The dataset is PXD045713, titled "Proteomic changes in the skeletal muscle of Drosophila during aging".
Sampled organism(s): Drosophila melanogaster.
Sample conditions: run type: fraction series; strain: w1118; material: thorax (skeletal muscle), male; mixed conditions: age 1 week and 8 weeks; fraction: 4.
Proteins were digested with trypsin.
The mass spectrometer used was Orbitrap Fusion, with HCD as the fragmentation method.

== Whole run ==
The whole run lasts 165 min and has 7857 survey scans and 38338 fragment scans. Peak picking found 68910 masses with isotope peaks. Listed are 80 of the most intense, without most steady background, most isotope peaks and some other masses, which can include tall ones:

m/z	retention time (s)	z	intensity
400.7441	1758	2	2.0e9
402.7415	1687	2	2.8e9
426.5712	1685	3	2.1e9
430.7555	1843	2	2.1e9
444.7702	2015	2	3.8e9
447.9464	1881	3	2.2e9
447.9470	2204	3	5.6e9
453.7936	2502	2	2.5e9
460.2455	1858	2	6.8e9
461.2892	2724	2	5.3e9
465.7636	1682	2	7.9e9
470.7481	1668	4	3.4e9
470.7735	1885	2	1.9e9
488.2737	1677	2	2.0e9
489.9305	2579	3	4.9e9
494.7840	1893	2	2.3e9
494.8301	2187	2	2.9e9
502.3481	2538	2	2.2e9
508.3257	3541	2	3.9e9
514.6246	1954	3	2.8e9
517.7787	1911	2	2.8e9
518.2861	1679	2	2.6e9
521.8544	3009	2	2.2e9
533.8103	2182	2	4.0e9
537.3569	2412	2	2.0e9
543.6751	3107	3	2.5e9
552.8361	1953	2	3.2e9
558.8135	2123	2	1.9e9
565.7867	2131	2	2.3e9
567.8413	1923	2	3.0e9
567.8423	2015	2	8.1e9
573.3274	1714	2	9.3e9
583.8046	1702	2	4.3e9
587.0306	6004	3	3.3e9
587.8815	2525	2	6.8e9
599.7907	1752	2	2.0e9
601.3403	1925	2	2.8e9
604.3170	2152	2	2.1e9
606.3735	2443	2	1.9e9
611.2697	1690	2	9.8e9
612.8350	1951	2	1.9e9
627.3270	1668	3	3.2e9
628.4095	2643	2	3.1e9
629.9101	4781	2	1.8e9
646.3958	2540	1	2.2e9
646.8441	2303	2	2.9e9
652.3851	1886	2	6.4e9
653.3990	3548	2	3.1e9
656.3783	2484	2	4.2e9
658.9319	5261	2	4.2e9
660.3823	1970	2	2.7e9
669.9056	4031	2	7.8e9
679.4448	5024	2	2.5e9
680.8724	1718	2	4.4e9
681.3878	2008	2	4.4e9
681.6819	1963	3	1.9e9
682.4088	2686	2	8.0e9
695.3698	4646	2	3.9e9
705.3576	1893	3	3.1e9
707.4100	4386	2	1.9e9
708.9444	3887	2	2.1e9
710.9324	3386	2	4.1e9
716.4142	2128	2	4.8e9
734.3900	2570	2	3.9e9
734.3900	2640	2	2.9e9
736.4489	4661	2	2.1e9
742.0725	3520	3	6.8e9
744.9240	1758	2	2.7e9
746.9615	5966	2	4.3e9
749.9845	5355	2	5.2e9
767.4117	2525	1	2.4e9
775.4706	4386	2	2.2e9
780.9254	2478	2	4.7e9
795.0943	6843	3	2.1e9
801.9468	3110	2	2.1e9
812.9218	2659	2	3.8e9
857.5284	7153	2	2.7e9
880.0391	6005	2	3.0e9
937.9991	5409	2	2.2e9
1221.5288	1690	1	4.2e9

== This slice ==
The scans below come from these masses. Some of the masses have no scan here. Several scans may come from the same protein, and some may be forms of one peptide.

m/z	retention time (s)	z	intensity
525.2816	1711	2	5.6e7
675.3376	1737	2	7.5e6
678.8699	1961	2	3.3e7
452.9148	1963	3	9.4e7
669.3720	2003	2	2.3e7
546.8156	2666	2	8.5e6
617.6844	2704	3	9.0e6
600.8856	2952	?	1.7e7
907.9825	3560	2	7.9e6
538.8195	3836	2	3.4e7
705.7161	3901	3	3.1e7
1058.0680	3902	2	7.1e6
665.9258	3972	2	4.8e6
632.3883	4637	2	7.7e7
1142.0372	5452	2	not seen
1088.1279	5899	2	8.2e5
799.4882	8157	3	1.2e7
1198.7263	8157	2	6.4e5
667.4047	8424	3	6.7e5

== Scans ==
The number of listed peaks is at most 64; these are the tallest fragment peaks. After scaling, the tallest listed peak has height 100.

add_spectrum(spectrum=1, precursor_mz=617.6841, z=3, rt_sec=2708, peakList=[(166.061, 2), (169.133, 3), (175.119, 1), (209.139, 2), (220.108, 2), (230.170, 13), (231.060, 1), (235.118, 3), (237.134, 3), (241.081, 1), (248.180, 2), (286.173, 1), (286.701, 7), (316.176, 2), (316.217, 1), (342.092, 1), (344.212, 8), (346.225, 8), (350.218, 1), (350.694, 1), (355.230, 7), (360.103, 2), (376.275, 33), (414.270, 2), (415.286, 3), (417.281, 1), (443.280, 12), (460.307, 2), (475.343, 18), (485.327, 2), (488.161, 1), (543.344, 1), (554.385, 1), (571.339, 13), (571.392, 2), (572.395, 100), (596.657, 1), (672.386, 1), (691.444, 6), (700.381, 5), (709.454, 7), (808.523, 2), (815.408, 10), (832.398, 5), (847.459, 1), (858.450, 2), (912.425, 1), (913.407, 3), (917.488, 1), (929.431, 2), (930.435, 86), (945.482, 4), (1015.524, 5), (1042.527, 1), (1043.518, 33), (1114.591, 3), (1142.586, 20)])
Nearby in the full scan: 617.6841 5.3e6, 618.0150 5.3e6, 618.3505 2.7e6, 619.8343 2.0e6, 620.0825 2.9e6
Possible sequences: {"[TMT6plex]-NVQEDDIVHPVK[TMT6plex]": 0.99}
From: EG:100G10.4 protein (EG:100G10.4, O76864)
Assigned peaks: int. VH-CO (209.139), whole tag (230.170), int. DD (231.060), int. HP (235.118), int. VH (237.134), y3^2+ (286.701), a1 (316.217), int. EDD-H2O (342.092), b1 (344.212), int. IVH (350.218), y4^2+ (355.230), int. EDD (360.103), y1 (376.275), a2 (415.286), b2 (443.280), y2 (475.343), int. QEDD (488.161), a3 (543.344), y3-H2O (554.385), b3 (571.339), y3 (572.395), a4 (672.386), y4-H2O (691.444), b4 (700.381), y4 (709.454), y5 (808.523), b5 (815.408), b6-H2O (912.425), b6-NH3 (913.407), b6 (930.435), a7 (1015.524), b7 (1043.518), a8 (1114.591), b8 (1142.586)

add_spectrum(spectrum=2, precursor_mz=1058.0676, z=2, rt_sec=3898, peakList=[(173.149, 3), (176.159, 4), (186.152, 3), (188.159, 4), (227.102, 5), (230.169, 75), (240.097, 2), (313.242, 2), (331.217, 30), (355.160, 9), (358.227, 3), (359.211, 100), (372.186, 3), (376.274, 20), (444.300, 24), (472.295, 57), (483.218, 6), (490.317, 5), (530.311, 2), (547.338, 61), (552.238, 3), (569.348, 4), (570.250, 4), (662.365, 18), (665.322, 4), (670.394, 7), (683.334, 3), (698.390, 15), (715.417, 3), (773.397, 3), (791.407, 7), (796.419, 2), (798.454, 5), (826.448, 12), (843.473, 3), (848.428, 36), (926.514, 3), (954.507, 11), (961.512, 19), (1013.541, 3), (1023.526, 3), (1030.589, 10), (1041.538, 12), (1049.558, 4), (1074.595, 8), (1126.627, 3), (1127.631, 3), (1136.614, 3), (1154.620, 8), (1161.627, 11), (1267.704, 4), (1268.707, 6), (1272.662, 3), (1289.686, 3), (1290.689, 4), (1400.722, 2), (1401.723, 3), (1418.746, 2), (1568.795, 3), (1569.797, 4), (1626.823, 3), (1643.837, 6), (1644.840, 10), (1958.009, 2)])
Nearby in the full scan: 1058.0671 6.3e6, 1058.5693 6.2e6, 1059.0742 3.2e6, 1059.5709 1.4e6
Possible sequences: {"[TMT6plex]-ELPEQQSLLGEDGNK[TMT6plex]": 0.99}
From: Oxidation resistance protein 1 (mtd, A0A0B4K620)
Assigned peaks: int. PE (227.102), whole tag (230.169), a1 (331.217), int. PEQ (355.160), b1 (359.211), y1 (376.274), a2 (444.300), b2 (472.295), int. PEQQ (483.218), y2 (490.317), y3-NH3 (530.311), y3 (547.338), b3 (569.348), int. PEQQS (570.250), y4 (662.365), a4 (670.394), int. PEQQSL (683.334), b4 (698.390), y5-H2O (773.397), y5 (791.407), a5 (798.454), b5 (826.448), y6 (848.428), a6 (926.514), b6 (954.507), y7 (961.512), a7 (1013.541), b7-H2O (1023.526), b7 (1041.538), p-NH3^2+ (1049.558), y8 (1074.595), a8 (1126.627), a8 isotope (1127.631), b8-H2O (1136.614), b8 (1154.620), y9 (1161.627), b9 (1267.704), b9 isotope (1268.707), y10-NH3 (1272.662), y10 (1289.686), y10 isotope (1290.689), y11-NH3 (1400.722), y11-NH3 isotope (1401.723), b12 (1568.795), b12 isotope (1569.797), y13-NH3 (1626.823), y13 (1643.837), y13 isotope (1644.840)

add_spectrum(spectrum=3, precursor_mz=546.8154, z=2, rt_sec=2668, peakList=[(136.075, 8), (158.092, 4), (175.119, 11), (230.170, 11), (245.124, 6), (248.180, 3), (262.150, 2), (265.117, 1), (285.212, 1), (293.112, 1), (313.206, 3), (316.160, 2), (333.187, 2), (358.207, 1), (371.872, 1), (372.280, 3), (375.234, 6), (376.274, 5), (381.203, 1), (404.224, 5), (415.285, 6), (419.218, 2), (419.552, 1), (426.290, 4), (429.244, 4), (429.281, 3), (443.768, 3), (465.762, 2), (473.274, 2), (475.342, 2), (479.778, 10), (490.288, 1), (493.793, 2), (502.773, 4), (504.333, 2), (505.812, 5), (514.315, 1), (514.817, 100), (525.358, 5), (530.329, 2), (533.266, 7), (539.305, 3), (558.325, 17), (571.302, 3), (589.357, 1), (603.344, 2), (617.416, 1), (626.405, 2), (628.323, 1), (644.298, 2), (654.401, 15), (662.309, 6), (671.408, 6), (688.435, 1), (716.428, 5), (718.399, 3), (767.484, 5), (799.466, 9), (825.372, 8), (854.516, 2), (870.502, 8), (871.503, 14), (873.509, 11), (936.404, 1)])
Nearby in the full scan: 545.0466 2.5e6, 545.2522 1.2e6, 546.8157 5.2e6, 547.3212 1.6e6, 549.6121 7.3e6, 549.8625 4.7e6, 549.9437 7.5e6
Possible sequences: {"[TMT6plex]-M[Oxidation]LVELSR": 0.90}
From: T-complex protein 1 subunit delta (CCT4, Q9VK69)
Assigned peaks: y1-NH3 (158.092), y1 (175.119), whole tag (230.170), y2-NH3 (245.124), y2 (262.150), y3-NH3 (358.207), y3 (375.234), b2-CH4SO (426.290), b2 (490.288), p-CH4SO^2+ (514.817), b3-CH4SO (525.358), b3 (589.357), y5 (603.344), b4-CH4SO (654.401), y6 (716.428), b4 (718.399), b5-CH4SO (767.484), b6-CH4SO (854.516)

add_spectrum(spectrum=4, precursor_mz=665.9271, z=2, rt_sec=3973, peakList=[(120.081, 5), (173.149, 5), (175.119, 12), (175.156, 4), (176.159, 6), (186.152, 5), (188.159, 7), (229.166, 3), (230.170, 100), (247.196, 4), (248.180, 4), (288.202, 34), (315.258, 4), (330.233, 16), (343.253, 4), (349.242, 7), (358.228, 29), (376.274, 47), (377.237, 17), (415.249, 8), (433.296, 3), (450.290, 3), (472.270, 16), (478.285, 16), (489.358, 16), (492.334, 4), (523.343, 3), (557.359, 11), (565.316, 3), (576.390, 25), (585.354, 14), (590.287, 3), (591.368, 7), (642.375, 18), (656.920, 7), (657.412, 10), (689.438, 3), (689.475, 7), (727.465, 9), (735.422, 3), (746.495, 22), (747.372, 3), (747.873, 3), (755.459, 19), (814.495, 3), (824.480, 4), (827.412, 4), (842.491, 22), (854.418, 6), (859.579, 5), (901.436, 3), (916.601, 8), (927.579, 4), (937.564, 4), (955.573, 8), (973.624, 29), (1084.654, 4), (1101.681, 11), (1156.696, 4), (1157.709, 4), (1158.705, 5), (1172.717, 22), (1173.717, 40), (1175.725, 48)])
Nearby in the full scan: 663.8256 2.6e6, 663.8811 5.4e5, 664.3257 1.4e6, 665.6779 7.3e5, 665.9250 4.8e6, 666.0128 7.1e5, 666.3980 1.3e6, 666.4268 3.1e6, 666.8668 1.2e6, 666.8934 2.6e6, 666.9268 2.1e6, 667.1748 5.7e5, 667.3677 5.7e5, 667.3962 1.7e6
Possible sequences: {"[TMT6plex]-QGGLGLSIK[TMT6plex]": 0.99}
From: AT02751p (Syn2-RE, D3PFI3)
Assigned peaks: whole tag (230.170), a1 (330.233), b1 (358.228), y1 (376.274), b2 (415.249), y7-NH3^2+ (450.290), b3 (472.270), y2 (489.358), a4 (557.359), y3 (576.390), b4 (585.354), b5 (642.375), p-H2O^2+ (656.920), p-NH3^2+ (657.412), y4 (689.475), a6 (727.465), y5 (746.495), b6 (755.459), a7 (814.495), b7-H2O (824.480), b7 (842.491), y6 (859.579), y7 (916.601), a8 (927.579), b8-H2O (937.564), b8 (955.573), y8 (973.624)

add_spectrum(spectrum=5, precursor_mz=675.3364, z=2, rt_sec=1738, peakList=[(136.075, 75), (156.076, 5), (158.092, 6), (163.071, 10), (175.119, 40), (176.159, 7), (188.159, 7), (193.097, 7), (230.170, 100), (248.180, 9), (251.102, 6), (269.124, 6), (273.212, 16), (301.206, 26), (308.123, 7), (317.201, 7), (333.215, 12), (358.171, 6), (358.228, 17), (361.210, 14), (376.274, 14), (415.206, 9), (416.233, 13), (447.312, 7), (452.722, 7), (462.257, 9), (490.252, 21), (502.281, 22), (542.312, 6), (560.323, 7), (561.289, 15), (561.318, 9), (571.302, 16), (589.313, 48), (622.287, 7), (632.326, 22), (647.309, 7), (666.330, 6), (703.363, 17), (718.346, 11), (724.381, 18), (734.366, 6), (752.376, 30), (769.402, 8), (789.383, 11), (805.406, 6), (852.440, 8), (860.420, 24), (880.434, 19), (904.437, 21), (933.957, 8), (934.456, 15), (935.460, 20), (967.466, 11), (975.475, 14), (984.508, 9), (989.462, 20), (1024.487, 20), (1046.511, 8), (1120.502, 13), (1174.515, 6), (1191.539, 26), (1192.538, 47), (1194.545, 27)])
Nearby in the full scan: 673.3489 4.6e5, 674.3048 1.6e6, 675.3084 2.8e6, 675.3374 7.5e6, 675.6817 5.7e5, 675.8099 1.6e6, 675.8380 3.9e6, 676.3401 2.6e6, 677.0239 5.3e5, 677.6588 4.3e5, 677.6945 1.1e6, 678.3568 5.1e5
Possible sequences: {"[TMT6plex]-MEAAASGGAAER": 0.99}
From: Obelus (obe, Q9VF56)
Assigned peaks: y1-NH3 (158.092), y1 (175.119), whole tag (230.170), a1 (333.215), y3-NH3 (358.171), b1 (361.210), a2 (462.257), b2 (490.252), b3 (561.289), b4 (632.326), y7 (647.309), p-H2O^2+ (666.330), b5 (703.363), y8 (718.346), y9 (789.383), y10 (860.420), b8 (904.437), b9 (975.475), y11 (989.462), b10 (1046.511)

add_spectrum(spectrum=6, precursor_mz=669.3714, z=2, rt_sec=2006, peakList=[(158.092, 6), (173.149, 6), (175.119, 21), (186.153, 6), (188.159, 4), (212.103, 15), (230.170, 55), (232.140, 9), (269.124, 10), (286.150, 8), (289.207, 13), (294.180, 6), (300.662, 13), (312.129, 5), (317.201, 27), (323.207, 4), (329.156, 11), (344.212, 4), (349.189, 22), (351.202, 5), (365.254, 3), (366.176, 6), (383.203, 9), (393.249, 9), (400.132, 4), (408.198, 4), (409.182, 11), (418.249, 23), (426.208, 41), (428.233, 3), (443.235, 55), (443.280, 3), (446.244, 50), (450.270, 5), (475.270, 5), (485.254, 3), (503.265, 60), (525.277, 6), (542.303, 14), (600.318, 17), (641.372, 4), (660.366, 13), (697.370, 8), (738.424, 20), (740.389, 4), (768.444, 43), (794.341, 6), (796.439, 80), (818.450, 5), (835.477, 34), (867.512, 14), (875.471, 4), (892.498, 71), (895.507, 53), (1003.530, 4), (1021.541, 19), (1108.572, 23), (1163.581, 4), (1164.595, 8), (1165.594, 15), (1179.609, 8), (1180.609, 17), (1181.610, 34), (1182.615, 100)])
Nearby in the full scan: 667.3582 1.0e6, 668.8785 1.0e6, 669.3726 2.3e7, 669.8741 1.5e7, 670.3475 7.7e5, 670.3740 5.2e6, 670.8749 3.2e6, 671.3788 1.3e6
Possible sequences: {"[TMT6plex]-SEGPPVVPNGR": 0.99}
From: Nuclear protein MDM1 (Dmel\CG17816, A8JQV3)
Assigned peaks: y1-NH3 (158.092), y1 (175.119), int. PN (212.103), whole tag (230.170), y2 (232.140), int. PNG (269.124), a1 (289.207), int. PPV (294.180), b1 (317.201), y3-NH3 (329.156), int. GPPV (351.202), int. PPVV (393.249), y4-NH3 (426.208), b2-H2O (428.233), y4 (443.235), b2 (446.244), a3 (475.270), b3-H2O (485.254), b3 (503.265), y5-NH3 (525.277), y5 (542.303), b4 (600.318), y6 (641.372), p-H2O^2+ (660.366), b5 (697.370), y7 (738.424), a6 (768.444), b6 (796.439), y8-NH3 (818.450), y8 (835.477), a7 (867.512), y9-NH3 (875.471), y9 (892.498), b7 (895.507), y10-H2O (1003.530), y10 (1021.541)

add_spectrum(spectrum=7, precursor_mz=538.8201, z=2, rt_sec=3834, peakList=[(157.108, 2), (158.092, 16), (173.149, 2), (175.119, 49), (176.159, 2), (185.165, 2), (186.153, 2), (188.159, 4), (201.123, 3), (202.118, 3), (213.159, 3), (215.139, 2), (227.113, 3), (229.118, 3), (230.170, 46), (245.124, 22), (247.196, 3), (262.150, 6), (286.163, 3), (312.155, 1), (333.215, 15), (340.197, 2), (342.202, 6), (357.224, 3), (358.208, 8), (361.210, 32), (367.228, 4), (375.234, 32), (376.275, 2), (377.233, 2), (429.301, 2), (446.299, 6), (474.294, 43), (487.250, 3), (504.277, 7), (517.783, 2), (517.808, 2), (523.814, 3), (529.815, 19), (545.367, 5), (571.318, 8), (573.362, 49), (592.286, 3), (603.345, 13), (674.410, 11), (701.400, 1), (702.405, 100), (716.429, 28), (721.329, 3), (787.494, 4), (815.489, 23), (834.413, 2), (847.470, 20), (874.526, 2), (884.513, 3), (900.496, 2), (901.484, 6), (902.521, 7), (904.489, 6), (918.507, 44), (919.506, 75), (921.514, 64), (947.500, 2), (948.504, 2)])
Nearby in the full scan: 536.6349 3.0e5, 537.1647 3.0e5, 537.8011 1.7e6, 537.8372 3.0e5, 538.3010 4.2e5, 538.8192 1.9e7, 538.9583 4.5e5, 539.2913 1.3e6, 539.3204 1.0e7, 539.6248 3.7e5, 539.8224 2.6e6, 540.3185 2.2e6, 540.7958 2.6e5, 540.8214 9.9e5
Against scan 3, this peptide measures about 15.99 Da lighter. The peaks in common include scan 3's y1, y2, y3, y5 and y6. Moved by the same mass: that scan's b2 to 474.294, b3 to 573.362, b4 to 702.405.
Possible sequences: {"[TMT6plex]-MLVELSR": 0.99}
From: T-complex protein 1 subunit delta (CCT4, Q9VK69)
Assigned peaks: y1-H2O (157.108), y1-NH3 (158.092), y1 (175.119), int. LV-CO (185.165), int. LS (201.123), int. LV (213.159), int. VE (229.118), whole tag (230.170), y2-NH3 (245.124), y2 (262.150), a1 (333.215), int. LVE (342.202), y3-H2O (357.224), y3-NH3 (358.208), b1 (361.210), y3 (375.234), a2 (446.299), b2 (474.294), y4-NH3 (487.250), y4 (504.277), p-H2O^2+ (529.815), a3 (545.367), b3 (573.362), y5 (603.345), a4 (674.410), b4 (702.405), y6 (716.429), a5 (787.494), b5 (815.489), a6 (874.526), b6-H2O (884.513), b6 (902.521)

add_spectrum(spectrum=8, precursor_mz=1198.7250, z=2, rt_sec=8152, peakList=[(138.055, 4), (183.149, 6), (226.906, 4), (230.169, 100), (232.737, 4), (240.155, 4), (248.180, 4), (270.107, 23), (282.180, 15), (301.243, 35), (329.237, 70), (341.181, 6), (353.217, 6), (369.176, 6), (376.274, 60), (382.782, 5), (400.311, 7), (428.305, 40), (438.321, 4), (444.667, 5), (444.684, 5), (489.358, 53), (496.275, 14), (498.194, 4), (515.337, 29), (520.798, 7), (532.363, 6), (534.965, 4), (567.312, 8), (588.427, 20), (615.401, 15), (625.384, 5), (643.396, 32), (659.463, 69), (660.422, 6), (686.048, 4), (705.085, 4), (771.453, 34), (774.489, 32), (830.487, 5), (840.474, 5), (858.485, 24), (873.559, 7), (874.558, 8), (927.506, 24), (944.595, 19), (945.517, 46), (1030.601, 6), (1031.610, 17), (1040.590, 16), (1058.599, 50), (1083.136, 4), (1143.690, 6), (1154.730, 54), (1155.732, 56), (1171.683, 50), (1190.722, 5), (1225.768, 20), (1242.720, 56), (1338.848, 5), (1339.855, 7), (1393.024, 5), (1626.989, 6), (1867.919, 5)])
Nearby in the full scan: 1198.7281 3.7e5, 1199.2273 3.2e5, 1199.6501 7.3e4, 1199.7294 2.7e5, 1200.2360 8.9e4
Possible sequences: {"[TMT6plex]-VVSQQSSLLAPIAVDAVLK[TMT6plex]": 0.99}
From: T-complex protein 1 subunit delta (CCT4, Q9VK69)
Assigned peaks: whole tag (230.169), int. LAP (282.180), a1 (301.243), b1 (329.237), int. APIA (353.217), y1 (376.274), a2 (400.311), b2 (428.305), y2 (489.358), int. PIAVD (496.275), b3 (515.337), int. PIAVDA (567.312), y3 (588.427), a4 (615.401), b4-H2O (625.384), b4 (643.396), y4 (659.463), b5 (771.453), y5 (774.489), a6 (830.487), b6-H2O (840.474), b6 (858.485), y6 (873.559), b7-H2O (927.506), y7 (944.595), b7 (945.517), a8 (1030.601), b8-H2O (1040.590), b8 (1058.599), a9 (1143.690), y9 (1154.730), y9 isotope (1155.732), b9 (1171.683), y10 (1225.768), b10 (1242.720), y11 (1338.848), y11 isotope (1339.855)

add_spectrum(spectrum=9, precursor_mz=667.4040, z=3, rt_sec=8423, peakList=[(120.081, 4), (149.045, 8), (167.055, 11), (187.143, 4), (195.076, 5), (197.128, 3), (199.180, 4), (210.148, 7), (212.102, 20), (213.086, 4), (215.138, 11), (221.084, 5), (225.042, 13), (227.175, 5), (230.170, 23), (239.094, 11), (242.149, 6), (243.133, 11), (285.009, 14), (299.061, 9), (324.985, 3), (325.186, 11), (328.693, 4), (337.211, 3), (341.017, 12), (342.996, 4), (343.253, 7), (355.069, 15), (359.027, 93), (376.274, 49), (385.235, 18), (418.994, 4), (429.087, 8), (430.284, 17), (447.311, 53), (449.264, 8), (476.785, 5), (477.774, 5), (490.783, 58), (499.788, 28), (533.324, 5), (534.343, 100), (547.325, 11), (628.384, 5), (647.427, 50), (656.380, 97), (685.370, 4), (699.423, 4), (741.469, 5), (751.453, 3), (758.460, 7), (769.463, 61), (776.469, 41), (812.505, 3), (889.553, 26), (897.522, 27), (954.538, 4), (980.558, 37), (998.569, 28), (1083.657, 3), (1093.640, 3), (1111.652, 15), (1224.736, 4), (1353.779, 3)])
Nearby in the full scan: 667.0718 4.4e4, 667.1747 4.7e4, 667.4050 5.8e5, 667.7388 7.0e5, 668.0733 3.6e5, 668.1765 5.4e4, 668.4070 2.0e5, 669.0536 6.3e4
Possible sequences: {"[TMT6plex]-LSPELQTLLEISAK[TMT6plex]": 0.99}
From: Obelus (obe, Q9VF56)
Assigned peaks: int. TL-CO (187.143), int. TL-H2O (197.128), int. LL-CO (199.180), int. TL (215.138), int. LL (227.175), whole tag (230.170), int. LQ (242.149), int. EL (243.133), b1 (343.253), y1 (376.274), b2 (430.284), y2 (447.311), y3 (534.343), a4 (628.384), y4 (647.427), b4 (656.380), a5 (741.469), b5-H2O (751.453), y5-H2O (758.460), b5 (769.463), y5 (776.469), y6 (889.553), b6 (897.522), b7-H2O (980.558), b7 (998.569), a8 (1083.657), b8-H2O (1093.640), b8 (1111.652), b9 (1224.736), b10 (1353.779)

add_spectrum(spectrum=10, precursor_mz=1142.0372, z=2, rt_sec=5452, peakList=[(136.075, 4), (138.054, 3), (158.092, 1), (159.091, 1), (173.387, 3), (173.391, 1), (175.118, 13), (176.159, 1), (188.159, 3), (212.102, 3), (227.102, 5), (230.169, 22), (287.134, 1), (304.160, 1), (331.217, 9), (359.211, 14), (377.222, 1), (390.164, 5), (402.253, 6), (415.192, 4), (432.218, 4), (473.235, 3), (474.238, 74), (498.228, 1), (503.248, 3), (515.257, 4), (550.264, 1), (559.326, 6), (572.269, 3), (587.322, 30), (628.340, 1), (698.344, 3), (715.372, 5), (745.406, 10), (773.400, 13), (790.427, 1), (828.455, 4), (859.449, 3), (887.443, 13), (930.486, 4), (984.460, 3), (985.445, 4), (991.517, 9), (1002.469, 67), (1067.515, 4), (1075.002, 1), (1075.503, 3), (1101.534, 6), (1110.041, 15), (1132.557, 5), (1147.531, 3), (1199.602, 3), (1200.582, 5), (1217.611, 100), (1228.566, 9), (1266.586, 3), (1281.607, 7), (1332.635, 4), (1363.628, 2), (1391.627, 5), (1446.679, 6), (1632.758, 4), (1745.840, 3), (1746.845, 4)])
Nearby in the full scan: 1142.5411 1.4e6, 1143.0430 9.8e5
Possible sequences: {"[TMT6plex]-EDLWNDPEYLSLM[Oxidation]QER": 0.99}
From: Protein NipSnap (Nipsnap, Q9VXK0)
Assigned peaks: immonium Y (136.075), y1-NH3 (158.092), immonium W (159.091), y1 (175.118), int. PE (227.102), whole tag (230.169), y2-NH3 (287.134), y2 (304.160), a1 (331.217), b1 (359.211), int. PEY (390.164), y3-NH3 (415.192), y3 (432.218), b2 (474.238), int. PEYL (503.248), y4-CH4SO (515.257), a3 (559.326), b3 (587.322), y5-CH4SO (628.340), y6-CH4SO (715.372), a4 (745.406), b4 (773.400), y7-CH4SO (828.455), a5 (859.449), b5 (887.443), b6-H2O (984.460), b6-NH3 (985.445), y8-CH4SO (991.517), b6 (1002.469), p-CH4SO^2+ (1110.041), y10-CH4SO (1217.611), b8 (1228.566), y10 (1281.607), y11-CH4SO (1332.635), a9 (1363.628), b9 (1391.627), y12-CH4SO (1446.679), y13-CH4SO (1632.758), y14-CH4SO (1745.840), y14-CH4SO isotope (1746.845)

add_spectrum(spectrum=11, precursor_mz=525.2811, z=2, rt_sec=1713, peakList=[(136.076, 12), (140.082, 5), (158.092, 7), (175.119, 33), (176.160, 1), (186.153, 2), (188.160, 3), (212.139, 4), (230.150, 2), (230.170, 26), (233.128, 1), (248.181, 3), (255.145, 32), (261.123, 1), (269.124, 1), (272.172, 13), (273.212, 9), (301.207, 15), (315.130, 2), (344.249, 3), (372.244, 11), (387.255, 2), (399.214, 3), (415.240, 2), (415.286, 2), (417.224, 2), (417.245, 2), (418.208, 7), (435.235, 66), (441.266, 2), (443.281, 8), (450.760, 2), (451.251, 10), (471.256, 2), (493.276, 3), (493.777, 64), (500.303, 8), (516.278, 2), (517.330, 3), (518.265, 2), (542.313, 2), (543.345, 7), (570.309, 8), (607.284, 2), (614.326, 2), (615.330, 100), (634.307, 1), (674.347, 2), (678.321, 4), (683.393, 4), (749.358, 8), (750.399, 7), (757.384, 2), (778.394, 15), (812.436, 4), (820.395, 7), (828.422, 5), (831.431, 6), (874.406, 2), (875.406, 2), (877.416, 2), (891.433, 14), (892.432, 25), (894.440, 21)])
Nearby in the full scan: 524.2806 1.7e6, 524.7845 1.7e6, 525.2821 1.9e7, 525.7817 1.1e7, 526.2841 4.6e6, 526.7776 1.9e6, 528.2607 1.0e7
Possible sequences: {"[TMT6plex]-AAAGDYPR": 0.99}
From: Nuclear protein MDM1 (Dmel\CG17816, A8JQV3)
Assigned peaks: immonium Y (136.076), y1-NH3 (158.092), y1 (175.119), whole tag (230.170), int. YP-CO (233.128), y2-NH3 (255.145), int. YP (261.123), y2 (272.172), a1 (273.212), b1 (301.207), int. AAGD (315.130), a2 (344.249), b2 (372.244), a3 (415.286), y3-H2O (417.224), y3-NH3 (418.208), y3 (435.235), b3 (443.281), b4 (500.303), p-H2O^2+ (516.278), y5 (607.284), b5 (615.330), y6 (678.321), y7 (749.358), a6 (750.399), b6 (778.394)

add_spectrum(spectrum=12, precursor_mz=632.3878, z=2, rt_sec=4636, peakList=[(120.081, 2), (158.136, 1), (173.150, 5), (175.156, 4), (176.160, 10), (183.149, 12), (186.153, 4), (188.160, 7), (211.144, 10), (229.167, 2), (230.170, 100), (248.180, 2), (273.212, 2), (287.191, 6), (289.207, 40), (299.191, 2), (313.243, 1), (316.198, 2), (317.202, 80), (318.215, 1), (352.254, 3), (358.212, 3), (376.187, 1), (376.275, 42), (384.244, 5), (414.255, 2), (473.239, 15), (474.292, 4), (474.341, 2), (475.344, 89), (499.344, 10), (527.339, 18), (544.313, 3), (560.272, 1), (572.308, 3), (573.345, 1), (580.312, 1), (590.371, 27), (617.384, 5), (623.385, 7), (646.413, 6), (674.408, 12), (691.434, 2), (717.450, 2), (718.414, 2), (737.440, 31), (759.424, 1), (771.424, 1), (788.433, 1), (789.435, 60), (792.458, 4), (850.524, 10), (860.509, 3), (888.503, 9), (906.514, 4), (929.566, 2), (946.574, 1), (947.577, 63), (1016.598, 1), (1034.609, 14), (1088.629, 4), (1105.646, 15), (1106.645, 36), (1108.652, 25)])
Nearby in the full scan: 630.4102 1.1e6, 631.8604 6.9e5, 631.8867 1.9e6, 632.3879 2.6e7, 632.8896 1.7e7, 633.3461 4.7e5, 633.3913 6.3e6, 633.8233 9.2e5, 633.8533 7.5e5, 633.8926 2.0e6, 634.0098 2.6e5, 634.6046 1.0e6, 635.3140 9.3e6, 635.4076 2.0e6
Possible sequences: {"[TMT6plex]-SPLFDVK[TMT6plex]": 0.99}
From: RH13728p (CG5162, Q8SXG0)
Assigned peaks: immonium F (120.081), int. PL-CO (183.149), int. PL (211.144), whole tag (230.170), a1 (289.207), b1 (317.202), int. PLF (358.212), int. LFD (376.187), y1 (376.275), b2 (414.255), int. PLFD (473.239), y6^2+ (474.292), y2 (475.344), a3 (499.344), b3 (527.339), int. PLFDV (572.308), y3-NH3 (573.345), y3 (590.371), p-H2O^2+ (623.385), a4 (646.413), b4 (674.408), y4 (737.440), b5-H2O (771.424), b5 (789.435), y5 (850.524), a6 (860.509), b6 (888.503), y6-H2O (929.566), y6 (947.577)

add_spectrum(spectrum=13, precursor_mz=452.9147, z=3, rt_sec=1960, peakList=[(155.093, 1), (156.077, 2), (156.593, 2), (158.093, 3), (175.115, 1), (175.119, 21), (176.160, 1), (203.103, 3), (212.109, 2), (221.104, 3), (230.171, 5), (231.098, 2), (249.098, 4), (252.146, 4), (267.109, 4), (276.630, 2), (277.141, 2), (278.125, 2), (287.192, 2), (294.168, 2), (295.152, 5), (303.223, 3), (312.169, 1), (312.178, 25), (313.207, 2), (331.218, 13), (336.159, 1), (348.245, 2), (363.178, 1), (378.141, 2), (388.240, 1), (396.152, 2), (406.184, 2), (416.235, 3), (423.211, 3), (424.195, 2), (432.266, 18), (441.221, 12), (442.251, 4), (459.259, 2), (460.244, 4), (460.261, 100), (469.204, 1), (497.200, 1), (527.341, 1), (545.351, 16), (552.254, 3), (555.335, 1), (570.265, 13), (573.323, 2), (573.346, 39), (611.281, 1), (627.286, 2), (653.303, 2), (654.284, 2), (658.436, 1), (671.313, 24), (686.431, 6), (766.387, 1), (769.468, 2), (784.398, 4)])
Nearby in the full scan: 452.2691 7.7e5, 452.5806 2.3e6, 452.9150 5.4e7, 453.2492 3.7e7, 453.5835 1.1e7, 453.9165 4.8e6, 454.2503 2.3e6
Possible sequences: {"[TMT6plex]-TEILTEEHR": 0.99}
From: Oxidation resistance protein 1 (mtd, A0A0B4K620)
Assigned peaks: y2^2+ (156.593), y1-NH3 (158.093), y1 (175.119), int. TE-CO (203.103), y3-H2O^2+ (212.109), whole tag (230.171), int. TE (231.098), int. EH-H2O (249.098), int. EH (267.109), y4-H2O^2+ (276.630), y2-H2O (294.168), y2-NH3 (295.152), a1 (303.223), y2 (312.178), b1 (331.218), y5^2+ (336.159), int. EEH-H2O (378.141), int. EEH (396.152), y3-H2O (423.211), y3-NH3 (424.195), a2 (432.266), y3 (441.221), b2-H2O (442.251), b2 (460.261), int. TEEH (497.200), a3 (545.351), y4-H2O (552.254), b3-H2O (555.335), y4 (570.265), b3 (573.346), y5-H2O (653.303), y5-NH3 (654.284), a4 (658.436), y5 (671.313), b4 (686.431), y6-H2O (766.387), b5-H2O (769.468), y6 (784.398)

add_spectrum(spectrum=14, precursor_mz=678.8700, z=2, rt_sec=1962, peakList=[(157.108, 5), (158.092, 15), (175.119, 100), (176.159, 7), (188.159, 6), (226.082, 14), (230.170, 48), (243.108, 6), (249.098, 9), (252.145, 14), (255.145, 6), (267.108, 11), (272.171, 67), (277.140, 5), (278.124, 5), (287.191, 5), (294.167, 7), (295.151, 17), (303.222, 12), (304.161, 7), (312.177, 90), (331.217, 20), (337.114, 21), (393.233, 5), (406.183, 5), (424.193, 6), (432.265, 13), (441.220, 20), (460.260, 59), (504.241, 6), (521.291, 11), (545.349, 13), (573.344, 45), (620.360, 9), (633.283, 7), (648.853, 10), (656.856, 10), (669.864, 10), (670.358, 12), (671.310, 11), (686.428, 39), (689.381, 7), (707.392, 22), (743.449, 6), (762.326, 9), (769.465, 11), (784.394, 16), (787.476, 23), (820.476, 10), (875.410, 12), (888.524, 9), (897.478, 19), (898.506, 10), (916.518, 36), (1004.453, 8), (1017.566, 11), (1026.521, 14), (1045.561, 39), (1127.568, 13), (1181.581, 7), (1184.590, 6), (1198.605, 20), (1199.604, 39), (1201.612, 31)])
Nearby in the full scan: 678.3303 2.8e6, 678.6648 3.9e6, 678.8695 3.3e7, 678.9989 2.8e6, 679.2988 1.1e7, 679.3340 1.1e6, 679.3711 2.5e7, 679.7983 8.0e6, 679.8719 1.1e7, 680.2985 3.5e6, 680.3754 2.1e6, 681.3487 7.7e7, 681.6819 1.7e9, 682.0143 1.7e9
The same neutral mass as scan 13, in a different charge state and at about the same time. The peaks in common include that scan's b2, b3, b4, y1, y2, y3, y5 and y6.
Possible sequences: {"[TMT6plex]-TEILTEEHR": 0.99}
From: Oxidation resistance protein 1 (mtd, A0A0B4K620)
Assigned peaks: y1-H2O (157.108), y1-NH3 (158.092), y1 (175.119), whole tag (230.170), int. EH-H2O (249.098), int. EH (267.108), y2-H2O (294.167), y2-NH3 (295.151), a1 (303.222), y2 (312.177), b1 (331.217), y3-NH3 (424.193), a2 (432.265), y3 (441.220), b2 (460.260), a3 (545.349), b3 (573.344), p-H2O^2+ (669.864), p-NH3^2+ (670.358), y5 (671.310), b4 (686.428), b5-H2O (769.465), y6 (784.394), b5 (787.476), a6 (888.524), y7 (897.478), b6-H2O (898.506), b6 (916.518), a7 (1017.566), y8 (1026.521), b7 (1045.561)

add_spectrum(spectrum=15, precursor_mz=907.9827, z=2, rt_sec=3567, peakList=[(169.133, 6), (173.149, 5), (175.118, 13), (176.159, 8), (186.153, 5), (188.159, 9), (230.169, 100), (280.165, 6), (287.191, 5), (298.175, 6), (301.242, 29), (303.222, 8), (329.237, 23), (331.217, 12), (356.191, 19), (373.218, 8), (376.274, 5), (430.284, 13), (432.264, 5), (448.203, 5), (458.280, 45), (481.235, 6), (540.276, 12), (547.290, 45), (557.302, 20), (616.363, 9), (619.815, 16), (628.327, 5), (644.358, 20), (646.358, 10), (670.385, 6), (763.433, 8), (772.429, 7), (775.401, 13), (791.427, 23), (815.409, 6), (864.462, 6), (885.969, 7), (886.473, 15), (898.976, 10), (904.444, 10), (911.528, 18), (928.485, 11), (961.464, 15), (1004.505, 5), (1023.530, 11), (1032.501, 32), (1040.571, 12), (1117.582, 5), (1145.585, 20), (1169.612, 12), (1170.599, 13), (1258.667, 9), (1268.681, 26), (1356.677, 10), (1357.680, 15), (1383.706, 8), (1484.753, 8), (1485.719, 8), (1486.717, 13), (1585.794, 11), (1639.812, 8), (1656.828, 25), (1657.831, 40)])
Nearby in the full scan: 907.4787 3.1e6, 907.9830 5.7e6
Possible sequences: {"[TMT6plex]-TTDVEEGALLPSPTR": 0.99}
From: a variant or close relative of Nuclear protein MDM1 (Dmel\CG17816, A8JQV3)
Assigned peaks: y1 (175.118), whole tag (230.169), int. LPS-H2O (280.165), int. LPS (298.175), a1 (303.222), b1 (331.217), y3-NH3 (356.191), y3 (373.218), b2 (432.264), y5-NH3 (540.276), b3 (547.290), y5 (557.302), b4 (646.358), y6 (670.385), b5 (775.401), p-H2O^2+ (898.976), b6 (904.444), y9 (911.528), b7 (961.464), a8 (1004.505), b8 (1032.501), y10 (1040.571), b9 (1145.585), y11 (1169.612), b10 (1258.667), y12 (1268.681), y13 (1383.706), y14 (1484.753)

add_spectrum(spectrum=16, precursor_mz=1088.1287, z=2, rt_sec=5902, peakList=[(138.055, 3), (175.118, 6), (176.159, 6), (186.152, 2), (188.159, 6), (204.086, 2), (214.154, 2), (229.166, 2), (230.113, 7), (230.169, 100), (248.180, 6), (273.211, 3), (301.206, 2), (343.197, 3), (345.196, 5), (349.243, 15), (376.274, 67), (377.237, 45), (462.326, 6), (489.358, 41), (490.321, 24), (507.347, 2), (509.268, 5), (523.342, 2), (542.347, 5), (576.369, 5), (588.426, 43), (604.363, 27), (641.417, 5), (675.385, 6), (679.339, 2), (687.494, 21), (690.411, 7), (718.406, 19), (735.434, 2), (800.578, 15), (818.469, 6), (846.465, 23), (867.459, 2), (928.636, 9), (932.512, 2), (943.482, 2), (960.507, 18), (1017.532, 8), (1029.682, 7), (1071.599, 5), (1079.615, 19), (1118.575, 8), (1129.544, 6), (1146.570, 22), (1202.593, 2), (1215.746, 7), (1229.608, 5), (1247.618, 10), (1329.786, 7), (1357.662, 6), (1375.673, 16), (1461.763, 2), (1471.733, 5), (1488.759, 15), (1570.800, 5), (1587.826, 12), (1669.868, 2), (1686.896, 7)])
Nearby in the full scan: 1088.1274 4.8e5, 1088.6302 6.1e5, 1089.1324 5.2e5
Possible sequences: {"[TMT6plex]-FLNNQNGETQLVVIK[TMT6plex]": 0.99}
From: LD38576p (neat, Q7K4I4)
Assigned peaks: int. TQ (230.113), whole tag (230.169), int. TQL (343.197), a1 (349.243), y1 (376.274), b1 (377.237), a2 (462.326), y2 (489.358), b2 (490.321), a3 (576.369), y3 (588.426), b3 (604.363), y4 (687.494), a4 (690.411), b4 (718.406), y5 (800.578), a5 (818.469), b5 (846.465), y6 (928.636), a6 (932.512), b6-NH3 (943.482), b6 (960.507), b7 (1017.532), y7 (1029.682), p-NH3^2+ (1079.615), a8 (1118.575), b8-NH3 (1129.544), b8 (1146.570), y9 (1215.746), b9-H2O (1229.608), b9 (1247.618), y10 (1329.786), b10-H2O (1357.662), b10 (1375.673), b11-NH3 (1471.733), b11 (1488.759), b12-NH3 (1570.800), b12 (1587.826), b13-NH3 (1669.868), b13 (1686.896)

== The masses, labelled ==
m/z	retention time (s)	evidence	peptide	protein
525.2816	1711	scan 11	[TMT6plex]-AAAGDYPR	Nuclear protein MDM1 (A8JQV3)
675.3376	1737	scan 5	[TMT6plex]-MEAAASGGAAER	obe
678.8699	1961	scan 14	[TMT6plex]-TEILTEEHR	mtd
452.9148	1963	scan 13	[TMT6plex]-TEILTEEHR	mtd
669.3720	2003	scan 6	[TMT6plex]-SEGPPVVPNGR	Nuclear protein MDM1 (A8JQV3)
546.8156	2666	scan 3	[TMT6plex]-M[Oxidation]LVELSR	CCT4
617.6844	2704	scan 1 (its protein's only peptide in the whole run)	[TMT6plex]-NVQEDDIVHPVK[TMT6plex]	EG:100G10.4 (rests on one peptide)
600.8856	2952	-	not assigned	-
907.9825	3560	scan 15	[TMT6plex]-TTDVEEGALLPSPTR	a variant or close relative of Nuclear protein MDM1 (A8JQV3)
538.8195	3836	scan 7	[TMT6plex]-MLVELSR	CCT4
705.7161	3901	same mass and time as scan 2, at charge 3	[TMT6plex]-ELPEQQSLLGEDGNK[TMT6plex]	mtd
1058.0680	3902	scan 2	[TMT6plex]-ELPEQQSLLGEDGNK[TMT6plex]	mtd
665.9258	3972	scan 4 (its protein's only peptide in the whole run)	[TMT6plex]-QGGLGLSIK[TMT6plex]	Syn2-RE (rests on one peptide)
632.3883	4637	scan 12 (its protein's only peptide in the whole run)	[TMT6plex]-SPLFDVK[TMT6plex]	RH13728p (Q8SXG0) (rests on one peptide)
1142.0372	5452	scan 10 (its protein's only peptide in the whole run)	[TMT6plex]-EDLWNDPEYLSLM[Oxidation]QER	Nipsnap (rests on one peptide)
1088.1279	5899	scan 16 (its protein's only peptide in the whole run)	[TMT6plex]-FLNNQNGETQLVVIK[TMT6plex]	neat (rests on one peptide)
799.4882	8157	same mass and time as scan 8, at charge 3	[TMT6plex]-VVSQQSSLLAPIAVDAVLK[TMT6plex]	CCT4
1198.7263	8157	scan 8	[TMT6plex]-VVSQQSSLLAPIAVDAVLK[TMT6plex]	CCT4
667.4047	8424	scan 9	[TMT6plex]-LSPELQTLLEISAK[TMT6plex]	obe

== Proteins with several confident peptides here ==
- Scans 2, 13 and 14: 2 peptides of Oxidation resistance protein 1 (mtd, A0A0B4K620). These scans cover residues 557-571 and 1182-1190 of its 1344 residues.
- Scans 3, 7 and 8: 2 peptides of T-complex protein 1 subunit delta (CCT4, Q9VK69). These scans cover residues 83-89 and 168-186 of its 533 residues.
- Scans 5 and 9: 2 peptides of Obelus (obe, Q9VF56). These scans cover residues 222-235 and 306-317 of its 2183 residues.
- Scans 6, 11 and 15: 3 peptides of Nuclear protein MDM1 (Dmel\CG17816, A8JQV3) or of its close relatives.